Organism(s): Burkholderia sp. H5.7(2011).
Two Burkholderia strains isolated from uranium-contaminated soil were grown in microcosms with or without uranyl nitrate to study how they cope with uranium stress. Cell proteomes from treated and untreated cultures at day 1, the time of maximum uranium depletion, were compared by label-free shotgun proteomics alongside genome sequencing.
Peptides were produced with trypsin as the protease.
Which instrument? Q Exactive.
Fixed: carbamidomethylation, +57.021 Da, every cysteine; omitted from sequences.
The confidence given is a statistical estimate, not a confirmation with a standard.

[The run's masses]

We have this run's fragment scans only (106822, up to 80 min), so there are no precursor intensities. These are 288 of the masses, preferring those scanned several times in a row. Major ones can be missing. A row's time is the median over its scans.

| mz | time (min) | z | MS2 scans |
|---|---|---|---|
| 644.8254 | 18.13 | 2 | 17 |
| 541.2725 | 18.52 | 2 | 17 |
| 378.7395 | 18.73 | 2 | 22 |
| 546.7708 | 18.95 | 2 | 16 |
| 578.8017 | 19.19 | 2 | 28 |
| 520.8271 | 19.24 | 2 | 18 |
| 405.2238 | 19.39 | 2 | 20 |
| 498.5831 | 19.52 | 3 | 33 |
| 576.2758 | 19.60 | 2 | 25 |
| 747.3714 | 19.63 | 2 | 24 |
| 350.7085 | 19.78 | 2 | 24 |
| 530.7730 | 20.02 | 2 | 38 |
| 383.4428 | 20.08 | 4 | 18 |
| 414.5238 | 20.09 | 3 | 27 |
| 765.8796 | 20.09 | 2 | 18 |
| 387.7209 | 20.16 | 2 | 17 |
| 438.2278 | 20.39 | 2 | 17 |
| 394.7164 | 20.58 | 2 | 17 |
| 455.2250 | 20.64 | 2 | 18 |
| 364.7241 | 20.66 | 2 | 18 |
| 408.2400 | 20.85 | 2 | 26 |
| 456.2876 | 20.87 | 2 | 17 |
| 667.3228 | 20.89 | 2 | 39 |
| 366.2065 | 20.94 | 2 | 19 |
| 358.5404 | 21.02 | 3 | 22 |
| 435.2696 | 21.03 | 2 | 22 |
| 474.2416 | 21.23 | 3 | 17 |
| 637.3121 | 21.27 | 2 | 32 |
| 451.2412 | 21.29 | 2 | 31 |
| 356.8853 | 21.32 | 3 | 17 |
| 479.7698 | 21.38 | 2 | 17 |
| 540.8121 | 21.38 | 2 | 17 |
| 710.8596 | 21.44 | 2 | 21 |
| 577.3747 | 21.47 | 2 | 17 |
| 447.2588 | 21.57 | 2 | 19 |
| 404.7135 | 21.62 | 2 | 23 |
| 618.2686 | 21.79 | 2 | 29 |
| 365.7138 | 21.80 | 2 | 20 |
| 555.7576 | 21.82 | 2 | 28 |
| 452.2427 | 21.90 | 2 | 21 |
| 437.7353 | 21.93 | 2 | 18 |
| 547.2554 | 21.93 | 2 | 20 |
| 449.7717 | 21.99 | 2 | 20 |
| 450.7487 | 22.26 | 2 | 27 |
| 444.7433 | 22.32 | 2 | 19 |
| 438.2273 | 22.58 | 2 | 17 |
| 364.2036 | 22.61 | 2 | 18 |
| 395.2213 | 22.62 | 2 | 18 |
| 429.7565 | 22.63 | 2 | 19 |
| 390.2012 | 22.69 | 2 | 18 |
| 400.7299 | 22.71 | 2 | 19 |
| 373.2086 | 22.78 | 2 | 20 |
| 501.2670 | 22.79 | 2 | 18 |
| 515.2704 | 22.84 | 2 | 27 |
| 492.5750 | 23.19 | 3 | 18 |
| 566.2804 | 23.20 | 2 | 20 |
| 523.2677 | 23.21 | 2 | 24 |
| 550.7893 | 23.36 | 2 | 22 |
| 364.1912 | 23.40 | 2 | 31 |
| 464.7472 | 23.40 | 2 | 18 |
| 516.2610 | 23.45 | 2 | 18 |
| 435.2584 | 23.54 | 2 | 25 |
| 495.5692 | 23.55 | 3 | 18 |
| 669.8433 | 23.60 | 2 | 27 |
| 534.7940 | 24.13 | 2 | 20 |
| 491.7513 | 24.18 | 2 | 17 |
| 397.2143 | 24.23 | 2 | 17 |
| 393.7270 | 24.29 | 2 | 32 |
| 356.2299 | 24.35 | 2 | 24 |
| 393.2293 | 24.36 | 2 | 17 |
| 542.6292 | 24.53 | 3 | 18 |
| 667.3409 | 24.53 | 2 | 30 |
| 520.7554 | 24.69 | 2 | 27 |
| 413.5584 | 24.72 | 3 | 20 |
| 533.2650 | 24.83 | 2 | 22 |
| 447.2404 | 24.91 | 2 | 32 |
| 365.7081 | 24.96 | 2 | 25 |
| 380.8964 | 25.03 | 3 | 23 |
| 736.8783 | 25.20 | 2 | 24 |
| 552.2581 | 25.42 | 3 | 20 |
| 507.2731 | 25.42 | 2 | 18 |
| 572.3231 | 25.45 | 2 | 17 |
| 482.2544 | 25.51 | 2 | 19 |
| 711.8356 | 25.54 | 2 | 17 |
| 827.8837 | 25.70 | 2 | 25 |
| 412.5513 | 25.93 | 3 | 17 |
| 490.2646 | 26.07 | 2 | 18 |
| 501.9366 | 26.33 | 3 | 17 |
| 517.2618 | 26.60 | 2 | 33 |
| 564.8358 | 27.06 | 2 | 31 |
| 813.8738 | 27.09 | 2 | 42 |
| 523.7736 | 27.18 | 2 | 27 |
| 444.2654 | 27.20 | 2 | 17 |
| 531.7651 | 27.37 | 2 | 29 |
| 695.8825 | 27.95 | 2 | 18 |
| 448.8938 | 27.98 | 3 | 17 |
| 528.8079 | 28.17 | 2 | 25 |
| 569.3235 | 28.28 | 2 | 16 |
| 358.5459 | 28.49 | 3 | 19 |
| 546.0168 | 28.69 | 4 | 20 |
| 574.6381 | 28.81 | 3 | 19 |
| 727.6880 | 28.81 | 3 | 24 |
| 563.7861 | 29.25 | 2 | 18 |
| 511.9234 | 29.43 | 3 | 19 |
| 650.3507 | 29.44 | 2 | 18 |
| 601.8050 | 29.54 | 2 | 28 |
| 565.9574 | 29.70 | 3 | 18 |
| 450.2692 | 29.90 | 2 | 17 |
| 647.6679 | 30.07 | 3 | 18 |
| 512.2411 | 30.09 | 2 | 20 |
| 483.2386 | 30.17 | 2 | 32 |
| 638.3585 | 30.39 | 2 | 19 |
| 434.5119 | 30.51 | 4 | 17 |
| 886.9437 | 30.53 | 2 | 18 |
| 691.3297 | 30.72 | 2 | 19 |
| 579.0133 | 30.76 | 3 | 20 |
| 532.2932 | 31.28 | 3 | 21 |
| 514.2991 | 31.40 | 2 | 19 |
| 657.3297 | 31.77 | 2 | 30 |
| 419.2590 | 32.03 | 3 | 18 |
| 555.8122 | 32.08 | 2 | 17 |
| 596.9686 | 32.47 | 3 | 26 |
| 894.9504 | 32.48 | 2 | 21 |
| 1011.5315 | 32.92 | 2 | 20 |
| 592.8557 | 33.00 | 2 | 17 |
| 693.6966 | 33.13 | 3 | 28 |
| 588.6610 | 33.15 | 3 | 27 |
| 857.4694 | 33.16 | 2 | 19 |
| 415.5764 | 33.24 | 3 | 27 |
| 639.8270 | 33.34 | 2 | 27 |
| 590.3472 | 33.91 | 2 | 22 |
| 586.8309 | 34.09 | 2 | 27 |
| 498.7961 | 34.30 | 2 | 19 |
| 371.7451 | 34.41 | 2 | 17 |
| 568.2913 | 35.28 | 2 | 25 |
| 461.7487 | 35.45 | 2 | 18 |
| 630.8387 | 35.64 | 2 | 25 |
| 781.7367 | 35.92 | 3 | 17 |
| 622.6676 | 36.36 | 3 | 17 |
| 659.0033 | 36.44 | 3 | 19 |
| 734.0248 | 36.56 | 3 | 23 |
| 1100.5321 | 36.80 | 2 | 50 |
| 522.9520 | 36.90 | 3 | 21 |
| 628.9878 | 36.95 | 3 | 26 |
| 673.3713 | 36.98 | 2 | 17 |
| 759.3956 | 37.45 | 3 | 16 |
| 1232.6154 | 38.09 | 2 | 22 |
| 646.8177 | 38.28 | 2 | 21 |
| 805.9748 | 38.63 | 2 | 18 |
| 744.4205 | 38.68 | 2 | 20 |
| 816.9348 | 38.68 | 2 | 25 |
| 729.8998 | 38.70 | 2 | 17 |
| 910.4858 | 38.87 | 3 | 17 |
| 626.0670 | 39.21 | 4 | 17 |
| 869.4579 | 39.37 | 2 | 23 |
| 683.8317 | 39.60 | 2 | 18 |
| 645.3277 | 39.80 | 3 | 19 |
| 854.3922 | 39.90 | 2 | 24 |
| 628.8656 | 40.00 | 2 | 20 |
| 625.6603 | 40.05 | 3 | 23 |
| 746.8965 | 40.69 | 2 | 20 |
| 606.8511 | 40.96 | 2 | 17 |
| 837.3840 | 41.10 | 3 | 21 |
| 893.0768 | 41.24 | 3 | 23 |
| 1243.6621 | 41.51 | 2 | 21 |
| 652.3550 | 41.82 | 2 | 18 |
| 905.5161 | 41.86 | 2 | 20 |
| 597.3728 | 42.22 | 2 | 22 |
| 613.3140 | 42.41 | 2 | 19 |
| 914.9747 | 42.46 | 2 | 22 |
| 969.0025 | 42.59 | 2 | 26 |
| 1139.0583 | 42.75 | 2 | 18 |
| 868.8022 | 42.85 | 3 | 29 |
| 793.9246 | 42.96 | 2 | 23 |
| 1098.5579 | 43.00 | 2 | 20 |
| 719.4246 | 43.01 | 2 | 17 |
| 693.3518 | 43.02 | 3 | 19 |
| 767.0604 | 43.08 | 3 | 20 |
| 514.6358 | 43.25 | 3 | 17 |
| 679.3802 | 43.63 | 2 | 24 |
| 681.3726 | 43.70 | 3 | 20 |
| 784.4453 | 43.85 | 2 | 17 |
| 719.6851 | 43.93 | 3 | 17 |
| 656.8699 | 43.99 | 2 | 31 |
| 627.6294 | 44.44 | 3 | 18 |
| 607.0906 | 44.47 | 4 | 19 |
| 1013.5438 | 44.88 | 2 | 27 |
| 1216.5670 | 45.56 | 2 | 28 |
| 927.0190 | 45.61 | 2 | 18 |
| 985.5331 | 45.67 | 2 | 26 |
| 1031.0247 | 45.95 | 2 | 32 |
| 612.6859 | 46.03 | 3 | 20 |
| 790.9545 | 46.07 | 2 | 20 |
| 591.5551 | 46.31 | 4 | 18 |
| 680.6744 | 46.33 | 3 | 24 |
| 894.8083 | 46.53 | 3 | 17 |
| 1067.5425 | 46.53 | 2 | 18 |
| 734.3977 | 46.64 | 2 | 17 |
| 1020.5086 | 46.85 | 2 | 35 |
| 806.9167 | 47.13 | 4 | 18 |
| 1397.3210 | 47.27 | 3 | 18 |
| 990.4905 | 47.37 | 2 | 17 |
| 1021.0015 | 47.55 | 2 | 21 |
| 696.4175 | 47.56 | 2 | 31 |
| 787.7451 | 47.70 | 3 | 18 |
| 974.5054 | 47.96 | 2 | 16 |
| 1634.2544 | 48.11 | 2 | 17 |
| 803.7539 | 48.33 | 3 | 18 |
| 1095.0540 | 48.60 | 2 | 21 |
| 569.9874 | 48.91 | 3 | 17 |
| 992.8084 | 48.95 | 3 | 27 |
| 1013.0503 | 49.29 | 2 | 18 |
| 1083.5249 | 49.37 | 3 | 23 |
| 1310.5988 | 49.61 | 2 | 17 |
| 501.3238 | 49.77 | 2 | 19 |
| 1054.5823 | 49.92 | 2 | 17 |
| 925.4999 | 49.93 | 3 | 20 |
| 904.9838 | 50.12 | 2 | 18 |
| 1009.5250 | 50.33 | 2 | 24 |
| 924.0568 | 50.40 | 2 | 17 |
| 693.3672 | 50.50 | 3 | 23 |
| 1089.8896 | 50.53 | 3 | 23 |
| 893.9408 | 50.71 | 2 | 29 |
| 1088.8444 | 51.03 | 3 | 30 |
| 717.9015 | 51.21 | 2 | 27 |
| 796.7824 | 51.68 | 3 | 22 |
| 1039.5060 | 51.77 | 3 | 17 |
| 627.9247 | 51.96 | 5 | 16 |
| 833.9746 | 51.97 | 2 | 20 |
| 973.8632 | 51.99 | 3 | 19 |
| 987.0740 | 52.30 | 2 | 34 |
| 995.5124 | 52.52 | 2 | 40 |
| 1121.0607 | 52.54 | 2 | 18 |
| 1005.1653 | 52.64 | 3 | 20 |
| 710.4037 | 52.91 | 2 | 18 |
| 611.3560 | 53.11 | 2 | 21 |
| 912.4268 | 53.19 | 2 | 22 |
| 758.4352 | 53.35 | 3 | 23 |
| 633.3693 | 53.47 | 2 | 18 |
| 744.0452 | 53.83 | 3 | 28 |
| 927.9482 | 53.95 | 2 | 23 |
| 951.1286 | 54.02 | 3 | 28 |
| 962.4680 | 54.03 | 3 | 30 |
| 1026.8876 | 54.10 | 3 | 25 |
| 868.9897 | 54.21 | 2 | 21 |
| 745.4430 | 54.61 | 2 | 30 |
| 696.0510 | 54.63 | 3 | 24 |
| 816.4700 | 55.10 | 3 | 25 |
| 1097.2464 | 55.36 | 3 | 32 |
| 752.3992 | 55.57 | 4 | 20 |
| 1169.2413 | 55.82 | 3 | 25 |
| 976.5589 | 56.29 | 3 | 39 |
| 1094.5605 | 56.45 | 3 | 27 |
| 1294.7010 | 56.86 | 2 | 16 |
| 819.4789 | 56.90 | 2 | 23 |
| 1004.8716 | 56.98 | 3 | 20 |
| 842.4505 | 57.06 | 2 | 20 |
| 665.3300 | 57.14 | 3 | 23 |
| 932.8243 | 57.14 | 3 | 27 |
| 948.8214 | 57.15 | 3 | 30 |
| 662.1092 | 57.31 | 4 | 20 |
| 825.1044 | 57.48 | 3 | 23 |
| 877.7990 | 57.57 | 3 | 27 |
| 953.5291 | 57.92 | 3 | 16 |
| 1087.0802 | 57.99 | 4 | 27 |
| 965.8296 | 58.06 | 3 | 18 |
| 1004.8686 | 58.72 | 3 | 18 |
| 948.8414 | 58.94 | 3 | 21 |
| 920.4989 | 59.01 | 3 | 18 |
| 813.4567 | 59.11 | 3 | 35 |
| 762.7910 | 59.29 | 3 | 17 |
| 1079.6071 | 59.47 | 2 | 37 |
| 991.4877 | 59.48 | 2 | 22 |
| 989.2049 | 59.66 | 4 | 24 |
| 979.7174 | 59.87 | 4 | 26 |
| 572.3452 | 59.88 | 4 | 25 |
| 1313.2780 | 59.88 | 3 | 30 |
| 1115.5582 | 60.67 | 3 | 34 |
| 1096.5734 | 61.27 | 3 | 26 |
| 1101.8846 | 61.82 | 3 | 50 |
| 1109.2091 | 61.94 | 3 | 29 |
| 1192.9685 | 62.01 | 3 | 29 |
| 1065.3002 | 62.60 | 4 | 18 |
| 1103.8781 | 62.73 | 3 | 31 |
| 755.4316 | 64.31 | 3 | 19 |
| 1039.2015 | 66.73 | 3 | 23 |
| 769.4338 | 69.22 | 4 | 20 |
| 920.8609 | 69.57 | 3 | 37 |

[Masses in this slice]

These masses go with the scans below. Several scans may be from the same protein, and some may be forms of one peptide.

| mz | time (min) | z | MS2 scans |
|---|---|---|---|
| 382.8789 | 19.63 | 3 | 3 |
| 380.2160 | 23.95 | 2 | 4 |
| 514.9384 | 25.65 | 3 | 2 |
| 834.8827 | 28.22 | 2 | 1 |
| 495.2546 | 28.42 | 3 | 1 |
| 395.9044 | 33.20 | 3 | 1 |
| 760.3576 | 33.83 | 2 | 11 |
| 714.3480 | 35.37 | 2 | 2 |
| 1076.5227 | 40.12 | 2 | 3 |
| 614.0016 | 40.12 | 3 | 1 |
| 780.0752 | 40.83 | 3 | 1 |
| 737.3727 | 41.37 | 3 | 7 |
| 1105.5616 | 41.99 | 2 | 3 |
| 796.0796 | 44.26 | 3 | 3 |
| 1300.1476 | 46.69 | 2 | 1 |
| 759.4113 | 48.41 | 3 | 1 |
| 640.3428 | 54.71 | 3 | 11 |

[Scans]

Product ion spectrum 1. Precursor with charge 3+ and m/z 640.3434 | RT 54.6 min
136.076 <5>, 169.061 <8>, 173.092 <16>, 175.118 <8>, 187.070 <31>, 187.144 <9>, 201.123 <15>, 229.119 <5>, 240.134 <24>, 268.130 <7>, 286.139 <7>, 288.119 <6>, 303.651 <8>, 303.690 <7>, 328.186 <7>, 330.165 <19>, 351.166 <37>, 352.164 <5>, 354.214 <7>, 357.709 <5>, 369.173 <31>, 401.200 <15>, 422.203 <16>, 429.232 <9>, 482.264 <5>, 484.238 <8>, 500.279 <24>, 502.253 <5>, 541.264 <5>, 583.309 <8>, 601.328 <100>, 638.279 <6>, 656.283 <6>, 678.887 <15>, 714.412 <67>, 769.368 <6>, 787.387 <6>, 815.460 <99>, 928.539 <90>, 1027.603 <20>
Proposed peptide: IDGKPVWHTGNLTPLDR
Match confidence: fairly high
Fragment annotation:
mz,ion
175.118,y1
201.123,a2
229.119,b2
268.130,b3-H2O
286.139,b3
357.709,y6++
482.264,y4-H2O
500.279,y4
601.328,y5
714.412,y6

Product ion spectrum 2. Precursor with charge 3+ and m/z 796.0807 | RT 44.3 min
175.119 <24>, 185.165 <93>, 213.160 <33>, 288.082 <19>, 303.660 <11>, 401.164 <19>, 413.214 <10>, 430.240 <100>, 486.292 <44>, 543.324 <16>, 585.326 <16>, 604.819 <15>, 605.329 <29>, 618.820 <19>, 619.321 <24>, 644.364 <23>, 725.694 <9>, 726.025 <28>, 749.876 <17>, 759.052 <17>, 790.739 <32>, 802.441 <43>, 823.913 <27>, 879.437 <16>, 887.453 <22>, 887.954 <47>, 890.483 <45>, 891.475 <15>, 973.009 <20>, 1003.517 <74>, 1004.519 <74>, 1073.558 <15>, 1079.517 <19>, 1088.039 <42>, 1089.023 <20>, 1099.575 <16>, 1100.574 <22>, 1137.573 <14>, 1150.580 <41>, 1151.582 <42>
Proposed peptide: LVDDGIKGMLGHFNSGTTIPASR
Match confidence: fairly high
Fragment annotation:
mz,ion
175.119,y1
185.165,a2
213.160,b2
288.082,int DDG
401.164,int DDGI
413.214,y4-NH3
430.240,y4
543.324,y5
618.820,b12++
619.321,b12++ isotope
644.364,y6
802.441,y8
887.453,y17++
1003.517,y10
1004.519,y10 isotope
1099.575,b11
1100.574,b11 isotope
1150.580,y11
1151.582,y11 isotope

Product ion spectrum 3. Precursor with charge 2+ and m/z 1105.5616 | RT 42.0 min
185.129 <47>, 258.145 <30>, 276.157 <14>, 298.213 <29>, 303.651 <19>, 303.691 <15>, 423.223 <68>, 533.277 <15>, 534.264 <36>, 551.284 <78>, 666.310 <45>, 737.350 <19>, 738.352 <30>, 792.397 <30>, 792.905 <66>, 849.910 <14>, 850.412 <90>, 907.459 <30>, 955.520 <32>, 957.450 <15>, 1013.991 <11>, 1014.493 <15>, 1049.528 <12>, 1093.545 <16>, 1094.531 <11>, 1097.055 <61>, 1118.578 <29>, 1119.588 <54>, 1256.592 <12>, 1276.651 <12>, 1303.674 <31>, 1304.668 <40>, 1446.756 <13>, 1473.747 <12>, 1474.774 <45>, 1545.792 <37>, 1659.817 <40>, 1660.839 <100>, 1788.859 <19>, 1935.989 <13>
Proposed peptide: IAIVDDRTAYGQGLADQFEK
Match confidence: high
Fragment annotation:
mz,ion
185.129,b2
258.145,y2-H2O
276.157,y2
298.213,b3
423.223,y3
533.277,y4-H2O
534.264,y4-NH3
551.284,y4
666.310,y5
737.350,y6
792.397,y14++
849.910,y15++
907.459,y8
955.520,b9
1097.055,precursor-NH3++
1118.578,b10
1303.674,b12
1304.668,b12 isotope
1473.747,b14
1659.817,b16

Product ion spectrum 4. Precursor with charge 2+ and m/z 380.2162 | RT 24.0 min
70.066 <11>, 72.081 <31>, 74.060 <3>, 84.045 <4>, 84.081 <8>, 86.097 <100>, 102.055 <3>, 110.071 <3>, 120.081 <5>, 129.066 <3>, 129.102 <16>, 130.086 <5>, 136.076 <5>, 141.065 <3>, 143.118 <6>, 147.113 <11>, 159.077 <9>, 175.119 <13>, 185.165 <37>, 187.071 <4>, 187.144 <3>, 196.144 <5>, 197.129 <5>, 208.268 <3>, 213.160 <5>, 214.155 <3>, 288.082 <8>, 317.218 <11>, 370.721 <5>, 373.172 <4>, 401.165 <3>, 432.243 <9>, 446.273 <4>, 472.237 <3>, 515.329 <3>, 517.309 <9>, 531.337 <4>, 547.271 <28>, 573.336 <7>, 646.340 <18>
Proposed peptide: LVDDGIK
Match confidence: high
Fragment annotation:
mz,ion
72.081,Imm-V
84.081,Imm-K-NH3
86.097,Imm-L/I
129.102,y1-H2O
130.086,y1-NH3
147.113,y1
185.165,a2
213.160,b2
288.082,int DDG
317.218,y3
401.165,int DDGI
432.243,y4
547.271,y5
646.340,y6

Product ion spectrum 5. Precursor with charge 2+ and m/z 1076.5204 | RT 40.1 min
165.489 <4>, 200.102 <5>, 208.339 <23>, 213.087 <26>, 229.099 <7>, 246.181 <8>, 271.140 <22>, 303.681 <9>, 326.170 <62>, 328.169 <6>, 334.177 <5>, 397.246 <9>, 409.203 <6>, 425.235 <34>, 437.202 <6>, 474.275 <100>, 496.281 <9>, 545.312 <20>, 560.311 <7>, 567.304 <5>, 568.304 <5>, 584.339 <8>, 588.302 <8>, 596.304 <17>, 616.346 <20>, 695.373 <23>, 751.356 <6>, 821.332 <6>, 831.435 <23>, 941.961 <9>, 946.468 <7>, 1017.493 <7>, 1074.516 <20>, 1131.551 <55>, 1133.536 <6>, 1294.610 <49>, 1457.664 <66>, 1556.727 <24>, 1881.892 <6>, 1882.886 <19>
Proposed peptide: AAQPDIVYYGGADSQAAPMVK
Match confidence: high
Fragment annotation:
mz,ion
200.102,int AQ
213.087,int PD
229.099,int PM
246.181,y2
271.140,b3
326.170,int PDI
328.169,int PMV
425.235,int PDIV
474.275,y4
545.312,y5
568.304,a6
588.302,int PDIVY
596.304,b6
616.346,y6
695.373,b7
831.435,y8
946.468,y9
1017.493,y10
1074.516,y11
1131.551,y12
1294.610,y13
1457.664,y14
1556.727,y15
1881.892,y18

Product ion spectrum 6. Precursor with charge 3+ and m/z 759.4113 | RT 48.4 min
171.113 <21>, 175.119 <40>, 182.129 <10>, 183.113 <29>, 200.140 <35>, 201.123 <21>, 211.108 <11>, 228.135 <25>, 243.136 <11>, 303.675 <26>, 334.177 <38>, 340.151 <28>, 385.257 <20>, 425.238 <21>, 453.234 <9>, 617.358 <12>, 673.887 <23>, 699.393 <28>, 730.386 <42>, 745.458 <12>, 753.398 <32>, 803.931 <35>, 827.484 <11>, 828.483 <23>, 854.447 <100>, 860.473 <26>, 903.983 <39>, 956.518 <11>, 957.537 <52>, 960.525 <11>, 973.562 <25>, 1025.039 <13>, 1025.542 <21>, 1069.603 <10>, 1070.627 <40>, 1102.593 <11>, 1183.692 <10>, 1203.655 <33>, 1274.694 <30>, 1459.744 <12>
Proposed peptide: QVELVTFGQATELDKSLIER
Match confidence: high
Fragment annotation:
mz,ion
175.119,y1
183.113,int VT-H2O
200.140,a2
201.123,int VT
211.108,b2-NH3
228.135,b2
243.136,int EL
340.151,b3-NH3
453.234,b4-NH3
617.358,y5
730.386,y13++
745.458,y6
753.398,precursor-H2O+++
803.931,y14++
854.447,y15++
860.473,y7
903.983,y16++
960.525,y17++
973.562,y8
1025.039,y18++
1025.542,y18++ isotope
1102.593,y9
1203.655,y10
1274.694,y11
Further peaks fit a co-eluting peptide: GLYLLEKWQPIR (2+, m/z 758.44): b2 171.113, b3 334.177, y3 385.257, y5 699.393, y6 827.484

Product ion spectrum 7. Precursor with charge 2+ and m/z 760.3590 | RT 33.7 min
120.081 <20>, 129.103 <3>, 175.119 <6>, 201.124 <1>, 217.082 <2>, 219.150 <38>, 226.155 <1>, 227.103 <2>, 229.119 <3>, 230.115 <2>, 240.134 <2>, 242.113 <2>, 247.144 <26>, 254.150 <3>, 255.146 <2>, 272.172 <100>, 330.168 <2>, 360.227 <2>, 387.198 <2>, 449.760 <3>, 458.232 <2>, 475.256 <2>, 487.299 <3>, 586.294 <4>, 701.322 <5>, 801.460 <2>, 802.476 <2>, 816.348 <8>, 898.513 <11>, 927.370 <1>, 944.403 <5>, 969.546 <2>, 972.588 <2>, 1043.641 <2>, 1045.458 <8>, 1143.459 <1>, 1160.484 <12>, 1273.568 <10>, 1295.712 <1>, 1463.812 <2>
Proposed peptide: FVLDTQDDQADPR
Match confidence: high
Fragment annotation:
mz,ion
120.081,Imm-F
175.119,y1
201.124,int LD-CO
217.082,int DT
219.150,a2
229.119,int LD
230.115,int TQ
247.144,b2
255.146,y2-NH3
272.172,y2
330.168,int LDT
360.227,b3
387.198,y3
458.232,y4
475.256,b4
586.294,y5
701.322,y6
816.348,y7
944.403,y8
1045.458,y9
1143.459,y10-NH3
1160.484,y10
1273.568,y11

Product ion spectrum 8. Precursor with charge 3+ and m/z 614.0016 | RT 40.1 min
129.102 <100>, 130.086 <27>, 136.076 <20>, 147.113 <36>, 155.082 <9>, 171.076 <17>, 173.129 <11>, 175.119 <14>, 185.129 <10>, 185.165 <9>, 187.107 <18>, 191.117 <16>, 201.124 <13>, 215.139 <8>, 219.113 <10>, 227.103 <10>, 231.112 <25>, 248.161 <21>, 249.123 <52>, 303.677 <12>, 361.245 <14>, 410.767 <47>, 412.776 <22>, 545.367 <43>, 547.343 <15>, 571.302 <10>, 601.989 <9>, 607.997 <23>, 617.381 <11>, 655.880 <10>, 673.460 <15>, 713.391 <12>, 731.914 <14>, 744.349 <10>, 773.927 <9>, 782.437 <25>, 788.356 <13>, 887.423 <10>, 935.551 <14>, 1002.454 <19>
Proposed peptide: EFTNDKAVDFKAILTK
Match confidence: high
Fragment annotation:
mz,ion
129.102,y1-H2O
130.086,y1-NH3
147.113,y1
185.129,int AI
215.139,int LT
248.161,y2
249.123,a2
361.245,y3
410.767,y7++
545.367,y5
607.997,precursor-H2O+++
617.381,y11++
673.460,y6
731.914,y13++
773.927,y14-NH3++
782.437,y14++
788.356,b7-H2O
887.423,b8-H2O
935.551,y8
1002.454,b9-H2O

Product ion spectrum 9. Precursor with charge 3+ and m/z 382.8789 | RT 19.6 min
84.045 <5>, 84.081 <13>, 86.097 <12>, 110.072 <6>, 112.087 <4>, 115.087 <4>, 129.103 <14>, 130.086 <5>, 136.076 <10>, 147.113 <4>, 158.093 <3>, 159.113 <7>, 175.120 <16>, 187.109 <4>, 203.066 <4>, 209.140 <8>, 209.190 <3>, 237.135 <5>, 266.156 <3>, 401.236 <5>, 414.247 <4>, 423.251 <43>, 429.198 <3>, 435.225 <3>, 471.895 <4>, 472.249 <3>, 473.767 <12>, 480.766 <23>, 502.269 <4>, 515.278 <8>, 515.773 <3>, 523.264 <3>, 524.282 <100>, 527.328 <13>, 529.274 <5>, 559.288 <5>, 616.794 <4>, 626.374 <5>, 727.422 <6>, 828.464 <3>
Proposed peptide: VSDTTVRNVR
Match confidence: fairly high
Fragment annotation:
mz,ion
112.087,Imm-R-NH3
158.093,y1-NH3
159.113,a2
175.120,y1
187.109,b2
203.066,int SD
414.247,y7-H2O++
423.251,y7++
472.249,y8-NH3++
480.766,y8++
515.278,y9-H2O++
515.773,y9-NH3++
524.282,y9++
626.374,y5-NH3
727.422,y6-NH3
828.464,y7-NH3

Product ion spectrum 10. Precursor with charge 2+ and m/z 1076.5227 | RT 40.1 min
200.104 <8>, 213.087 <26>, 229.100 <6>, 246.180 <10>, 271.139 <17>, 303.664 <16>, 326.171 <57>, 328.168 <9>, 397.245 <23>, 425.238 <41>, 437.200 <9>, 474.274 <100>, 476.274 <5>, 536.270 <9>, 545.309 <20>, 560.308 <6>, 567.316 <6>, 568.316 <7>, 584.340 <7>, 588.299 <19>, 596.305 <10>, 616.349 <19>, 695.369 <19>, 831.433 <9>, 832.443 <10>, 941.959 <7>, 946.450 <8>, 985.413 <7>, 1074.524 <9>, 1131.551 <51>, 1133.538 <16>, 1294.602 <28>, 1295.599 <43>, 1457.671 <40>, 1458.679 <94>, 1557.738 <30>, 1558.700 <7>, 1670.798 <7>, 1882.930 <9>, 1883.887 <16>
The same precursor as scan 5 and at about the same time. The peaks in common include that scan's y5, y6, y8, y9, y11, y12, y13 and y14.
Proposed peptide: AAQPDIVYYGGADSQAAPMVK
Match confidence: high
Fragment annotation:
mz,ion
200.104,int AQ
213.087,int PD
229.100,int PM
246.180,y2
271.139,b3
326.171,int PDI
328.168,int PMV
425.238,int PDIV
474.274,y4
545.309,y5
588.299,int PDIVY
596.305,b6
616.349,y6
695.369,b7
831.433,y8
832.443,y8 isotope
946.450,y9
1074.524,y11
1131.551,y12
1294.602,y13
1295.599,y13 isotope
1457.671,y14

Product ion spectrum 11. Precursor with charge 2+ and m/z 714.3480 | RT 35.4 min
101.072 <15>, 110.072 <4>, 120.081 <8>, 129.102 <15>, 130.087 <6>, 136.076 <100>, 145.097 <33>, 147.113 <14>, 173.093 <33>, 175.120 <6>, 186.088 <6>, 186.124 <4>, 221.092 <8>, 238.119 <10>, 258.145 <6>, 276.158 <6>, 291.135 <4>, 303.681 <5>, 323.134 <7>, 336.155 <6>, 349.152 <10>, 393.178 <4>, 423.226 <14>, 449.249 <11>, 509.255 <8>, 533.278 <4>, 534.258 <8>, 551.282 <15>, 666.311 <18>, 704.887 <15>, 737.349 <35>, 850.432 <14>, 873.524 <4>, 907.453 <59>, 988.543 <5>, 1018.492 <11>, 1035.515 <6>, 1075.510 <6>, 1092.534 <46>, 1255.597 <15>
Against scan 3, the neutral mass is about 782.43 Da lighter. The peaks in common include scan 3's y2, y3, y4, y5, y6 and y8. Moved by the same mass: scan 3's b9 to 173.093 (b2 here), b10 to 336.155 (b3 here).
Proposed peptide: TAYGQGLADQFEK
Match confidence: high
Fragment annotation:
mz,ion
101.072,Imm-Q
120.081,Imm-F
129.102,y1-H2O
130.087,y1-NH3
136.076,Imm-Y
145.097,a2
147.113,y1
173.093,b2
186.088,int GQ
221.092,int YG
258.145,y2-H2O
276.158,y2
336.155,b3
349.152,int YGQ
393.178,b4
423.226,y3
509.255,y9-H2O++
533.278,y4-H2O
534.258,y4-NH3
551.282,y4
666.311,y5
737.349,y6
850.432,y7
907.453,y8
1018.492,y9-NH3
1035.515,y9
1075.510,y10-NH3
1092.534,y10
1255.597,y11

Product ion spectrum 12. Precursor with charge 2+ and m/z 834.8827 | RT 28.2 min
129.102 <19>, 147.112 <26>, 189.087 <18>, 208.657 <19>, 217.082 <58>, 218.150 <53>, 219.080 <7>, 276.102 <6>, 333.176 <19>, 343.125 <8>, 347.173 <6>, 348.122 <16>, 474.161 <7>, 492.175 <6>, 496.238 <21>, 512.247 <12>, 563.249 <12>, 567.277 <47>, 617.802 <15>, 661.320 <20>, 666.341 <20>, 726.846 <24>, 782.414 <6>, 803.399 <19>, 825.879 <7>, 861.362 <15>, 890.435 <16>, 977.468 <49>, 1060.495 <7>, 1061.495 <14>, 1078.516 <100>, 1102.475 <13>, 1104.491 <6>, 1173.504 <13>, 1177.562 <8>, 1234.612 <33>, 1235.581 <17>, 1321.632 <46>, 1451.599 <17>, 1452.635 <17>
Proposed peptide: SDM(+15.99)AGVTSTHVAYDAK
Match confidence: fairly high
Fragment annotation:
mz,ion
129.102,y1-H2O
147.112,y1
218.150,y2
276.102,int M(+15.99)AG
333.176,y3
496.238,y4
567.277,y5
666.341,y6
803.399,y7
825.879,precursor-H2O++
1102.475,b11
1173.504,b12
1451.599,b14

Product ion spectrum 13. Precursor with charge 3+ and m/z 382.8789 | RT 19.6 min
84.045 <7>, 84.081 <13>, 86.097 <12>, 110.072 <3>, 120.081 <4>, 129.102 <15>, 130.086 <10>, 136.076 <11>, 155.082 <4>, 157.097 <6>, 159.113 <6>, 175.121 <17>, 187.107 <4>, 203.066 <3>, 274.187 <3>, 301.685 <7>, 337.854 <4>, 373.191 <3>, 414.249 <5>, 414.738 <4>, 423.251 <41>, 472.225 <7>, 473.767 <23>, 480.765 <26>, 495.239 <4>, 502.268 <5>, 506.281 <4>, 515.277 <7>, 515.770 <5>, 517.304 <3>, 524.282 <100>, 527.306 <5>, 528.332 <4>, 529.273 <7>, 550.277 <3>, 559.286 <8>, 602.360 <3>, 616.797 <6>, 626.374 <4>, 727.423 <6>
The same precursor as scan 9 and at about the same time. Recurring here: scan 9's b2, y1, y7++, y8++ and y9++.
Proposed peptide: VSDTTVRNVR
Match confidence: high
Fragment annotation:
mz,ion
159.113,a2
175.121,y1
187.107,b2
203.066,int SD
274.187,y2
414.249,y7-H2O++
414.738,y7-NH3++
423.251,y7++
480.765,y8++
515.277,y9-H2O++
515.770,y9-NH3++
524.282,y9++
527.306,y4-NH3
626.374,y5-NH3
727.423,y6-NH3

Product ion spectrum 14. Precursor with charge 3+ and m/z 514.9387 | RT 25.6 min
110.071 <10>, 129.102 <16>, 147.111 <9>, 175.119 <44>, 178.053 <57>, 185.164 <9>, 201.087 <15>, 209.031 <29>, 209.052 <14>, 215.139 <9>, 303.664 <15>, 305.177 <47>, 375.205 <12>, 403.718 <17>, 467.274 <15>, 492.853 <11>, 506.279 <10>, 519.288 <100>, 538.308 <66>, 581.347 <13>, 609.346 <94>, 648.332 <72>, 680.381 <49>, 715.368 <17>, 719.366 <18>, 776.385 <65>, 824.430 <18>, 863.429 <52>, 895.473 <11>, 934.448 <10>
Proposed peptide: ARPAAAAASGAEGSSIR
Match confidence: high
Fragment annotation:
mz,ion
175.119,y1
201.087,int AE
305.177,b7++
375.205,b9-H2O++
403.718,b10-H2O++
467.274,b5
519.288,y5
538.308,b6
581.347,a7
609.346,b7
648.332,y6
680.381,b8
719.366,y7
776.385,y8
824.430,b10
863.429,y9
895.473,b11
934.448,y10

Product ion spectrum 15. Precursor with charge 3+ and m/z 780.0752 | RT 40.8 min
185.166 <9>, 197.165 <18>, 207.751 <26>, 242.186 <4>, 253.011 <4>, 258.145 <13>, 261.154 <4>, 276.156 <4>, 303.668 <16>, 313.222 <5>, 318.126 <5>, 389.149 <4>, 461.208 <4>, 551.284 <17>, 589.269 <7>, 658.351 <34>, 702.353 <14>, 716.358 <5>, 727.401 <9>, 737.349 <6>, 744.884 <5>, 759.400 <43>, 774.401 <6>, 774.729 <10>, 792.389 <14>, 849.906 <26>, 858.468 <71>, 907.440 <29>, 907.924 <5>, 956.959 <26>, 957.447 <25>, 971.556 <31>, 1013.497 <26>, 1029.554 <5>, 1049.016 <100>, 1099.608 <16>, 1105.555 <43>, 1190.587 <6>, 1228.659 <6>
Against scan 3, this peptide measures about 128.10 Da heavier. Shared peaks include scan 3's y2, y4, y6, y8, y14++ and y15++. Shifted by that mass: that scan's b2 to 313.222 (b3 here).
Proposed peptide: KIAIVDDRTAYGQGLADQFEK
Match confidence: high
Fragment annotation:
mz,ion
242.186,b2
258.145,y2-H2O
276.156,y2
313.222,b3
551.284,y4
737.349,y6
744.884,b14++
774.401,precursor-NH3+++
774.729,precursor-NH3+++ isotope
792.389,y14++
849.906,y15++
907.440,y8
956.959,y17++
1013.497,y18++
1049.016,y19++
1105.555,y20++
1228.659,b11-H2O

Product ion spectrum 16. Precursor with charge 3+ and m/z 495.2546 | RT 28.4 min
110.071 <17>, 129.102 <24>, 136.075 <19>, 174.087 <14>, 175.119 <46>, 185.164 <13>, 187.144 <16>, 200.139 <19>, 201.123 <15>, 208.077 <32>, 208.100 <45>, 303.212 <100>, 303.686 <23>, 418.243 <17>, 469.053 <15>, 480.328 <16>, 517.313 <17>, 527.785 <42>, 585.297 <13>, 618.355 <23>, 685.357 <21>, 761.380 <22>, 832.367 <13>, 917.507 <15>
Proposed peptide: NSLDHGIETVDKR
Match confidence: high
Fragment annotation:
mz,ion
110.071,Imm-H
174.087,a2
175.119,y1
201.123,int SL
303.212,y2
418.243,y3
517.313,y4
527.785,y9++
585.297,y10++
618.355,y5
685.357,y12++
917.507,y8

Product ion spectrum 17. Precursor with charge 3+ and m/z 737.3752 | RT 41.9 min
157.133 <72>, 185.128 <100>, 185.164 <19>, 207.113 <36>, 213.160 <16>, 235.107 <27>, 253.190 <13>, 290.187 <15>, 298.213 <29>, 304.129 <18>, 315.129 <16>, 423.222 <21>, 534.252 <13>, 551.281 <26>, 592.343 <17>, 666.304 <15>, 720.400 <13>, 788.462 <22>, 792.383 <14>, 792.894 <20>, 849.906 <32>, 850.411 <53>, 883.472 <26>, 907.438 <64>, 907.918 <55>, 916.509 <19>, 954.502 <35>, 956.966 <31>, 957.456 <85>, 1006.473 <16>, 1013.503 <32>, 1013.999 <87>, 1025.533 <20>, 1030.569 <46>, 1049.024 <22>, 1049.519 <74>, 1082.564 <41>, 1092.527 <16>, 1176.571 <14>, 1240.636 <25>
The same neutral mass as scan 3, at another charge and at about the same time. Recurring here: that scan's b2, b3, y3, y4, y5, y14++ and y15++.
Proposed peptide: IAIVDDRTAYGQGLADQFEK
Match confidence: high
Fragment annotation:
mz,ion
157.133,a2
185.128,b2
298.213,b3
315.129,int ADQ
423.222,y3
534.252,y4-NH3
551.281,y4
666.304,y5
792.383,y14++
849.906,y15++
850.411,y15++ isotope
907.438,y8
956.966,y17++
1013.503,y18++
1049.024,y19++
1092.527,y10

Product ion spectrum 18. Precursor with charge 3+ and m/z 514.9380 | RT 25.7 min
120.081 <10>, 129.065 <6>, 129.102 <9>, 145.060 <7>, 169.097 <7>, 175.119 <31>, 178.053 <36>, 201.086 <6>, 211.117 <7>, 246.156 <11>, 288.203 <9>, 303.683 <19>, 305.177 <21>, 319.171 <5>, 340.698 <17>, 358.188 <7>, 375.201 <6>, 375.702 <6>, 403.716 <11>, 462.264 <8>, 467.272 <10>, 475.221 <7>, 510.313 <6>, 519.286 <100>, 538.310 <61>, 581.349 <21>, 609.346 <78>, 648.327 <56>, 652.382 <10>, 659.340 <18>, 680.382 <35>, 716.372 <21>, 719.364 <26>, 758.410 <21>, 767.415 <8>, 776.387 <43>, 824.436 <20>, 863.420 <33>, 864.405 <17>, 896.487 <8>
Same precursor as scan 14 and at about the same time. The peaks in common include scan 14's b8, b10, y1, y5, y6, y7, y8 and y9.
Proposed peptide: ARPAAAAASGAEGSSIR
Match confidence: high
Fragment annotation:
mz,ion
129.065,int GA
145.060,int SG
169.097,int PA
175.119,y1
201.086,int AE
211.117,b2-NH3
288.203,y2
305.177,b7++
340.698,b8++
375.201,b9-H2O++
375.702,b9-NH3++
403.716,b10-H2O++
462.264,y4
467.272,b5
510.313,a6
519.286,y5
538.310,b6
581.349,a7
609.346,b7
648.327,y6
680.382,b8
719.364,y7
767.415,b9
776.387,y8
824.436,b10
863.420,y9

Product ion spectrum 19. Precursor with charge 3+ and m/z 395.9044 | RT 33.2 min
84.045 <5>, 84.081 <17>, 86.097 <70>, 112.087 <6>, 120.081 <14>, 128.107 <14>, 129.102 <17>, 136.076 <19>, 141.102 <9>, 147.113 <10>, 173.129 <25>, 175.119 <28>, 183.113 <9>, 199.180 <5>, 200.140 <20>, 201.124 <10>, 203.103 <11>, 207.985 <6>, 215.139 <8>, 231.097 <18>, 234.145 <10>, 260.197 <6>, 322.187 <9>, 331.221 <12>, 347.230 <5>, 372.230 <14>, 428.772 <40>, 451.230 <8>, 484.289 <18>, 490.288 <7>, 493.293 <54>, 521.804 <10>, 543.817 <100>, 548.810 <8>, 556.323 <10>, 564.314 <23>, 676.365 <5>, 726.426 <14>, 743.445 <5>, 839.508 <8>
Proposed peptide: VTELGLLERR
Match confidence: high
Fragment annotation:
mz,ion
84.045,Imm-E-H2O
86.097,Imm-L/I
112.087,Imm-R-NH3
173.129,a2
175.119,y1
183.113,b2-H2O
201.124,b2
203.103,int TE-CO
231.097,int TE
331.221,y2
372.230,y6++
428.772,y7++
484.289,y8-H2O++
493.293,y8++
543.817,y9++
556.323,y4-NH3
839.508,y7-NH3

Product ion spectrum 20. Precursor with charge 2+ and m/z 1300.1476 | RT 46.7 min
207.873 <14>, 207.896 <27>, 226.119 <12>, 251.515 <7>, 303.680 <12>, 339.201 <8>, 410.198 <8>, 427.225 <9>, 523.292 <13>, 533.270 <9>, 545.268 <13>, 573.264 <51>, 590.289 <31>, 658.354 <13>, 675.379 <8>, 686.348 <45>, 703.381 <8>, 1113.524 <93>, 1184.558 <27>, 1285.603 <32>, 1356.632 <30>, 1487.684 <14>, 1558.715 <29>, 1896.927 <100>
Proposed peptide: IYANAGIPQIAMATAPEYTQQGYK
Match confidence: fairly high
Fragment annotation:
mz,ion
226.119,int PQ
339.201,int IPQ
533.270,b5
573.264,b6-NH3
590.289,b6
675.379,a7
686.348,b7-NH3
703.381,b7
1113.524,y9
1184.558,y10
1285.603,y11
1356.632,y12
1487.684,y13
1558.715,y14
1896.927,y17

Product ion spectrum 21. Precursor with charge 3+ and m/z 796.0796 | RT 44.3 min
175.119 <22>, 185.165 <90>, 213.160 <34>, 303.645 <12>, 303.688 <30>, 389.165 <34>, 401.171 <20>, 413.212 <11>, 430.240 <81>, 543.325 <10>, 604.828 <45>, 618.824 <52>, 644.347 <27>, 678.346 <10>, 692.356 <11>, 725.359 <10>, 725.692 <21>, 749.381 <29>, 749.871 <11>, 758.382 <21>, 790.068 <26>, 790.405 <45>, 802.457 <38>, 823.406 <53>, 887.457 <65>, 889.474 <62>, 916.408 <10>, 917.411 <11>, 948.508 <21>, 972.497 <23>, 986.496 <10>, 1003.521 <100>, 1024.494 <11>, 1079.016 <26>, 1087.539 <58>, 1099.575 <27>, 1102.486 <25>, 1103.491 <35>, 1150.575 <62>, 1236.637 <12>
The same precursor as scan 2 and at about the same time. Recurring here: scan 2's b11, b12++, y1, y4, y5, y10, y11 and y17++.
Proposed peptide: LVDDGIKGMLGHFNSGTTIPASR
Match confidence: high
Fragment annotation:
mz,ion
175.119,y1
185.165,a2
213.160,b2
413.212,y4-NH3
430.240,y4
543.325,y5
618.824,b12++
692.356,b13++
725.359,y21+++
725.692,y21+++ isotope
749.381,b14++
758.382,y22+++
790.068,precursor-H2O+++
790.405,precursor-NH3+++
823.406,y16++
887.457,y17++
889.474,y9
972.497,y19++
986.496,y10-NH3
1003.521,y10
1079.016,y21-NH3++
1087.539,y21++
1099.575,b11
1150.575,y11
1236.637,b12

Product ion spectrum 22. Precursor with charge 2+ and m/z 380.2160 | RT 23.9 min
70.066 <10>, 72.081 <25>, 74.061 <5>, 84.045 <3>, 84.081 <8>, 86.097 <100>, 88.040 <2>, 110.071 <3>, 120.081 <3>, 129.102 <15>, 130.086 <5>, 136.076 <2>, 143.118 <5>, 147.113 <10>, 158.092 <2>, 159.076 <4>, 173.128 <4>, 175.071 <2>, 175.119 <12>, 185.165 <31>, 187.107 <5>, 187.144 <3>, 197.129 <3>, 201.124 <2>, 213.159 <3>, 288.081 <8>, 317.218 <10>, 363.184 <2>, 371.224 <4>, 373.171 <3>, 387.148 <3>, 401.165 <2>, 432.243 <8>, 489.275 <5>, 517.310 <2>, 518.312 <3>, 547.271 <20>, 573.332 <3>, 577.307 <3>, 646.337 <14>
The same precursor as scan 4 and at about the same time. Shared peaks include that scan's b2, y1, y3, y4, y5 and y6.
Proposed peptide: LVDDGIK
Match confidence: fairly high
Fragment annotation:
mz,ion
72.081,Imm-V
84.081,Imm-K-NH3
86.097,Imm-L/I
88.040,Imm-D
129.102,y1-H2O
130.086,y1-NH3
147.113,y1
185.165,a2
213.159,b2
288.081,int DDG
317.218,y3
387.148,int VDDG
401.165,int DDGI
432.243,y4
547.271,y5
646.337,y6

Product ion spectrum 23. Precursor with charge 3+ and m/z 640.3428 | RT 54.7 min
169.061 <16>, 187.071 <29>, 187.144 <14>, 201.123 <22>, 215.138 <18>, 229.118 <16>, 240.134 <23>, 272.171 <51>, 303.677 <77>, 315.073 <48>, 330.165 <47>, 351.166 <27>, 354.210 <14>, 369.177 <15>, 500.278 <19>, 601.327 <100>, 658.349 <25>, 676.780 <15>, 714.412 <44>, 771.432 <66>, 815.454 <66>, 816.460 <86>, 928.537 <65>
The same precursor as scan 1 and at about the same time. Recurring here: scan 1's b2, y4, y5 and y6.
Proposed peptide: IDGKPVWHTGNLTPLDR
Match confidence: fairly high
Fragment annotation:
mz,ion
201.123,a2
229.118,b2
500.278,y4
601.327,y5
714.412,y6
815.454,b15++

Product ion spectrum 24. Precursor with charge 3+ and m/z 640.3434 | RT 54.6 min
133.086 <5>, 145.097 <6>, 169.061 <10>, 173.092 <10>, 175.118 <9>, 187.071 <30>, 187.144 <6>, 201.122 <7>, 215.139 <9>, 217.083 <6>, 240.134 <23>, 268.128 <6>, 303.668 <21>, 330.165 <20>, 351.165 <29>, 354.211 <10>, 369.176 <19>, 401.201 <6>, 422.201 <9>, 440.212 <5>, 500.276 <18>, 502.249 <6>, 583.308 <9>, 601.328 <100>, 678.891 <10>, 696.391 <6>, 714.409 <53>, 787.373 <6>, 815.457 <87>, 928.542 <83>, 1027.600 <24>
The same precursor as scan 1 and at about the same time. The peaks in common include scan 1's y1, y4, y5 and y6.
Proposed peptide: IDGKPVWHTGNLTPLDR
Match confidence: fairly high
Fragment annotation:
mz,ion
175.118,y1
187.144,int LT-CO
201.122,a2
215.139,int LT
268.128,b3-H2O
500.276,y4
601.328,y5
696.391,y6-H2O
714.409,y6
815.457,b15++

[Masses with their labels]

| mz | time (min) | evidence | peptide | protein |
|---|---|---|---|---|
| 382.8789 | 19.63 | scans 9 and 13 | VSDTTVRNVR | MerR family transcriptional regulator (A0ABM6P1N2) |
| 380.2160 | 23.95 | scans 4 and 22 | LVDDGIK | Branched chain amino acid ABC transporter substrate-binding protein (A0A103QW03) |
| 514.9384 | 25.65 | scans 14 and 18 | ARPAAAAASGAEGSSIR | cheA |
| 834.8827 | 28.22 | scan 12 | SDM(+15.99)AGVTSTHVAYDAK | a variant or close relative of Branched chain amino acid ABC transporter substrate-binding protein (A0A103QW03) |
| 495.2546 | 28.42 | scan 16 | NSLDHGIETVDKR | cheA |
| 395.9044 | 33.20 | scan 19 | VTELGLLERR | MerR family transcriptional regulator (A0ABM6P1N2) |
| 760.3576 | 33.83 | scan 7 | FVLDTQDDQADPR | Branched chain amino acid ABC transporter substrate-binding protein (A0A103QW03) |
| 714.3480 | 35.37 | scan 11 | TAYGQGLADQFEK | Branched chain amino acid ABC transporter substrate-binding protein (A0A103QW03) |
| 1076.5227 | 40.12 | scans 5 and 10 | AAQPDIVYYGGADSQAAPMVK | Branched chain amino acid ABC transporter substrate-binding protein (A0A103QW03) |
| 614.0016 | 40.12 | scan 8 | EFTNDKAVDFKAILTK | Branched chain amino acid ABC transporter substrate-binding protein (A0A103QW03) |
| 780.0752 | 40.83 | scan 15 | KIAIVDDRTAYGQGLADQFEK | Branched chain amino acid ABC transporter substrate-binding protein (A0A103QW03) |
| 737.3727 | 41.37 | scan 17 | IAIVDDRTAYGQGLADQFEK | Branched chain amino acid ABC transporter substrate-binding protein (A0A103QW03) |
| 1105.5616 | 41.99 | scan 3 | IAIVDDRTAYGQGLADQFEK | Branched chain amino acid ABC transporter substrate-binding protein (A0A103QW03) |
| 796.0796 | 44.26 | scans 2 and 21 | LVDDGIKGMLGHFNSGTTIPASR | Branched chain amino acid ABC transporter substrate-binding protein (A0A103QW03) |
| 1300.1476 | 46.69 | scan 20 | IYANAGIPQIAMATAPEYTQQGYK | Branched chain amino acid ABC transporter substrate-binding protein (A0A103QW03) |
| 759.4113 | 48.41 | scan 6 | QVELVTFGQATELDKSLIER | cheA |
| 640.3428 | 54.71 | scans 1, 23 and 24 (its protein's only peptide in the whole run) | IDGKPVWHTGNLTPLDR | Phage tail protein (A0A1R1J332) (rests on one peptide) |

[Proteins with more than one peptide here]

- Scans 2, 3, 4, 5, 7, 8, 10, 11, 12, 15, 17, 20, 21 and 22: 10 peptides of Branched chain amino acid ABC transporter substrate-binding protein (WJ33_35820, A0A103QW03, Burkholderia ubonensis) or of its close relatives.
- Scans 6, 14, 16 and 18: 3 peptides of Chemotaxis protein CheA (cheA, A0A8I1ARY2, Burkholderia cepacia). These scans cover residues 353-369, 454-473 and 484-496 of its 763 residues.
- Scans 9, 13 and 19: 2 peptides of MerR family transcriptional regulator (CO711_26755, A0ABM6P1N2, Burkholderia cepacia). These scans cover residues 28-37 and 136-145 of its 278 residues.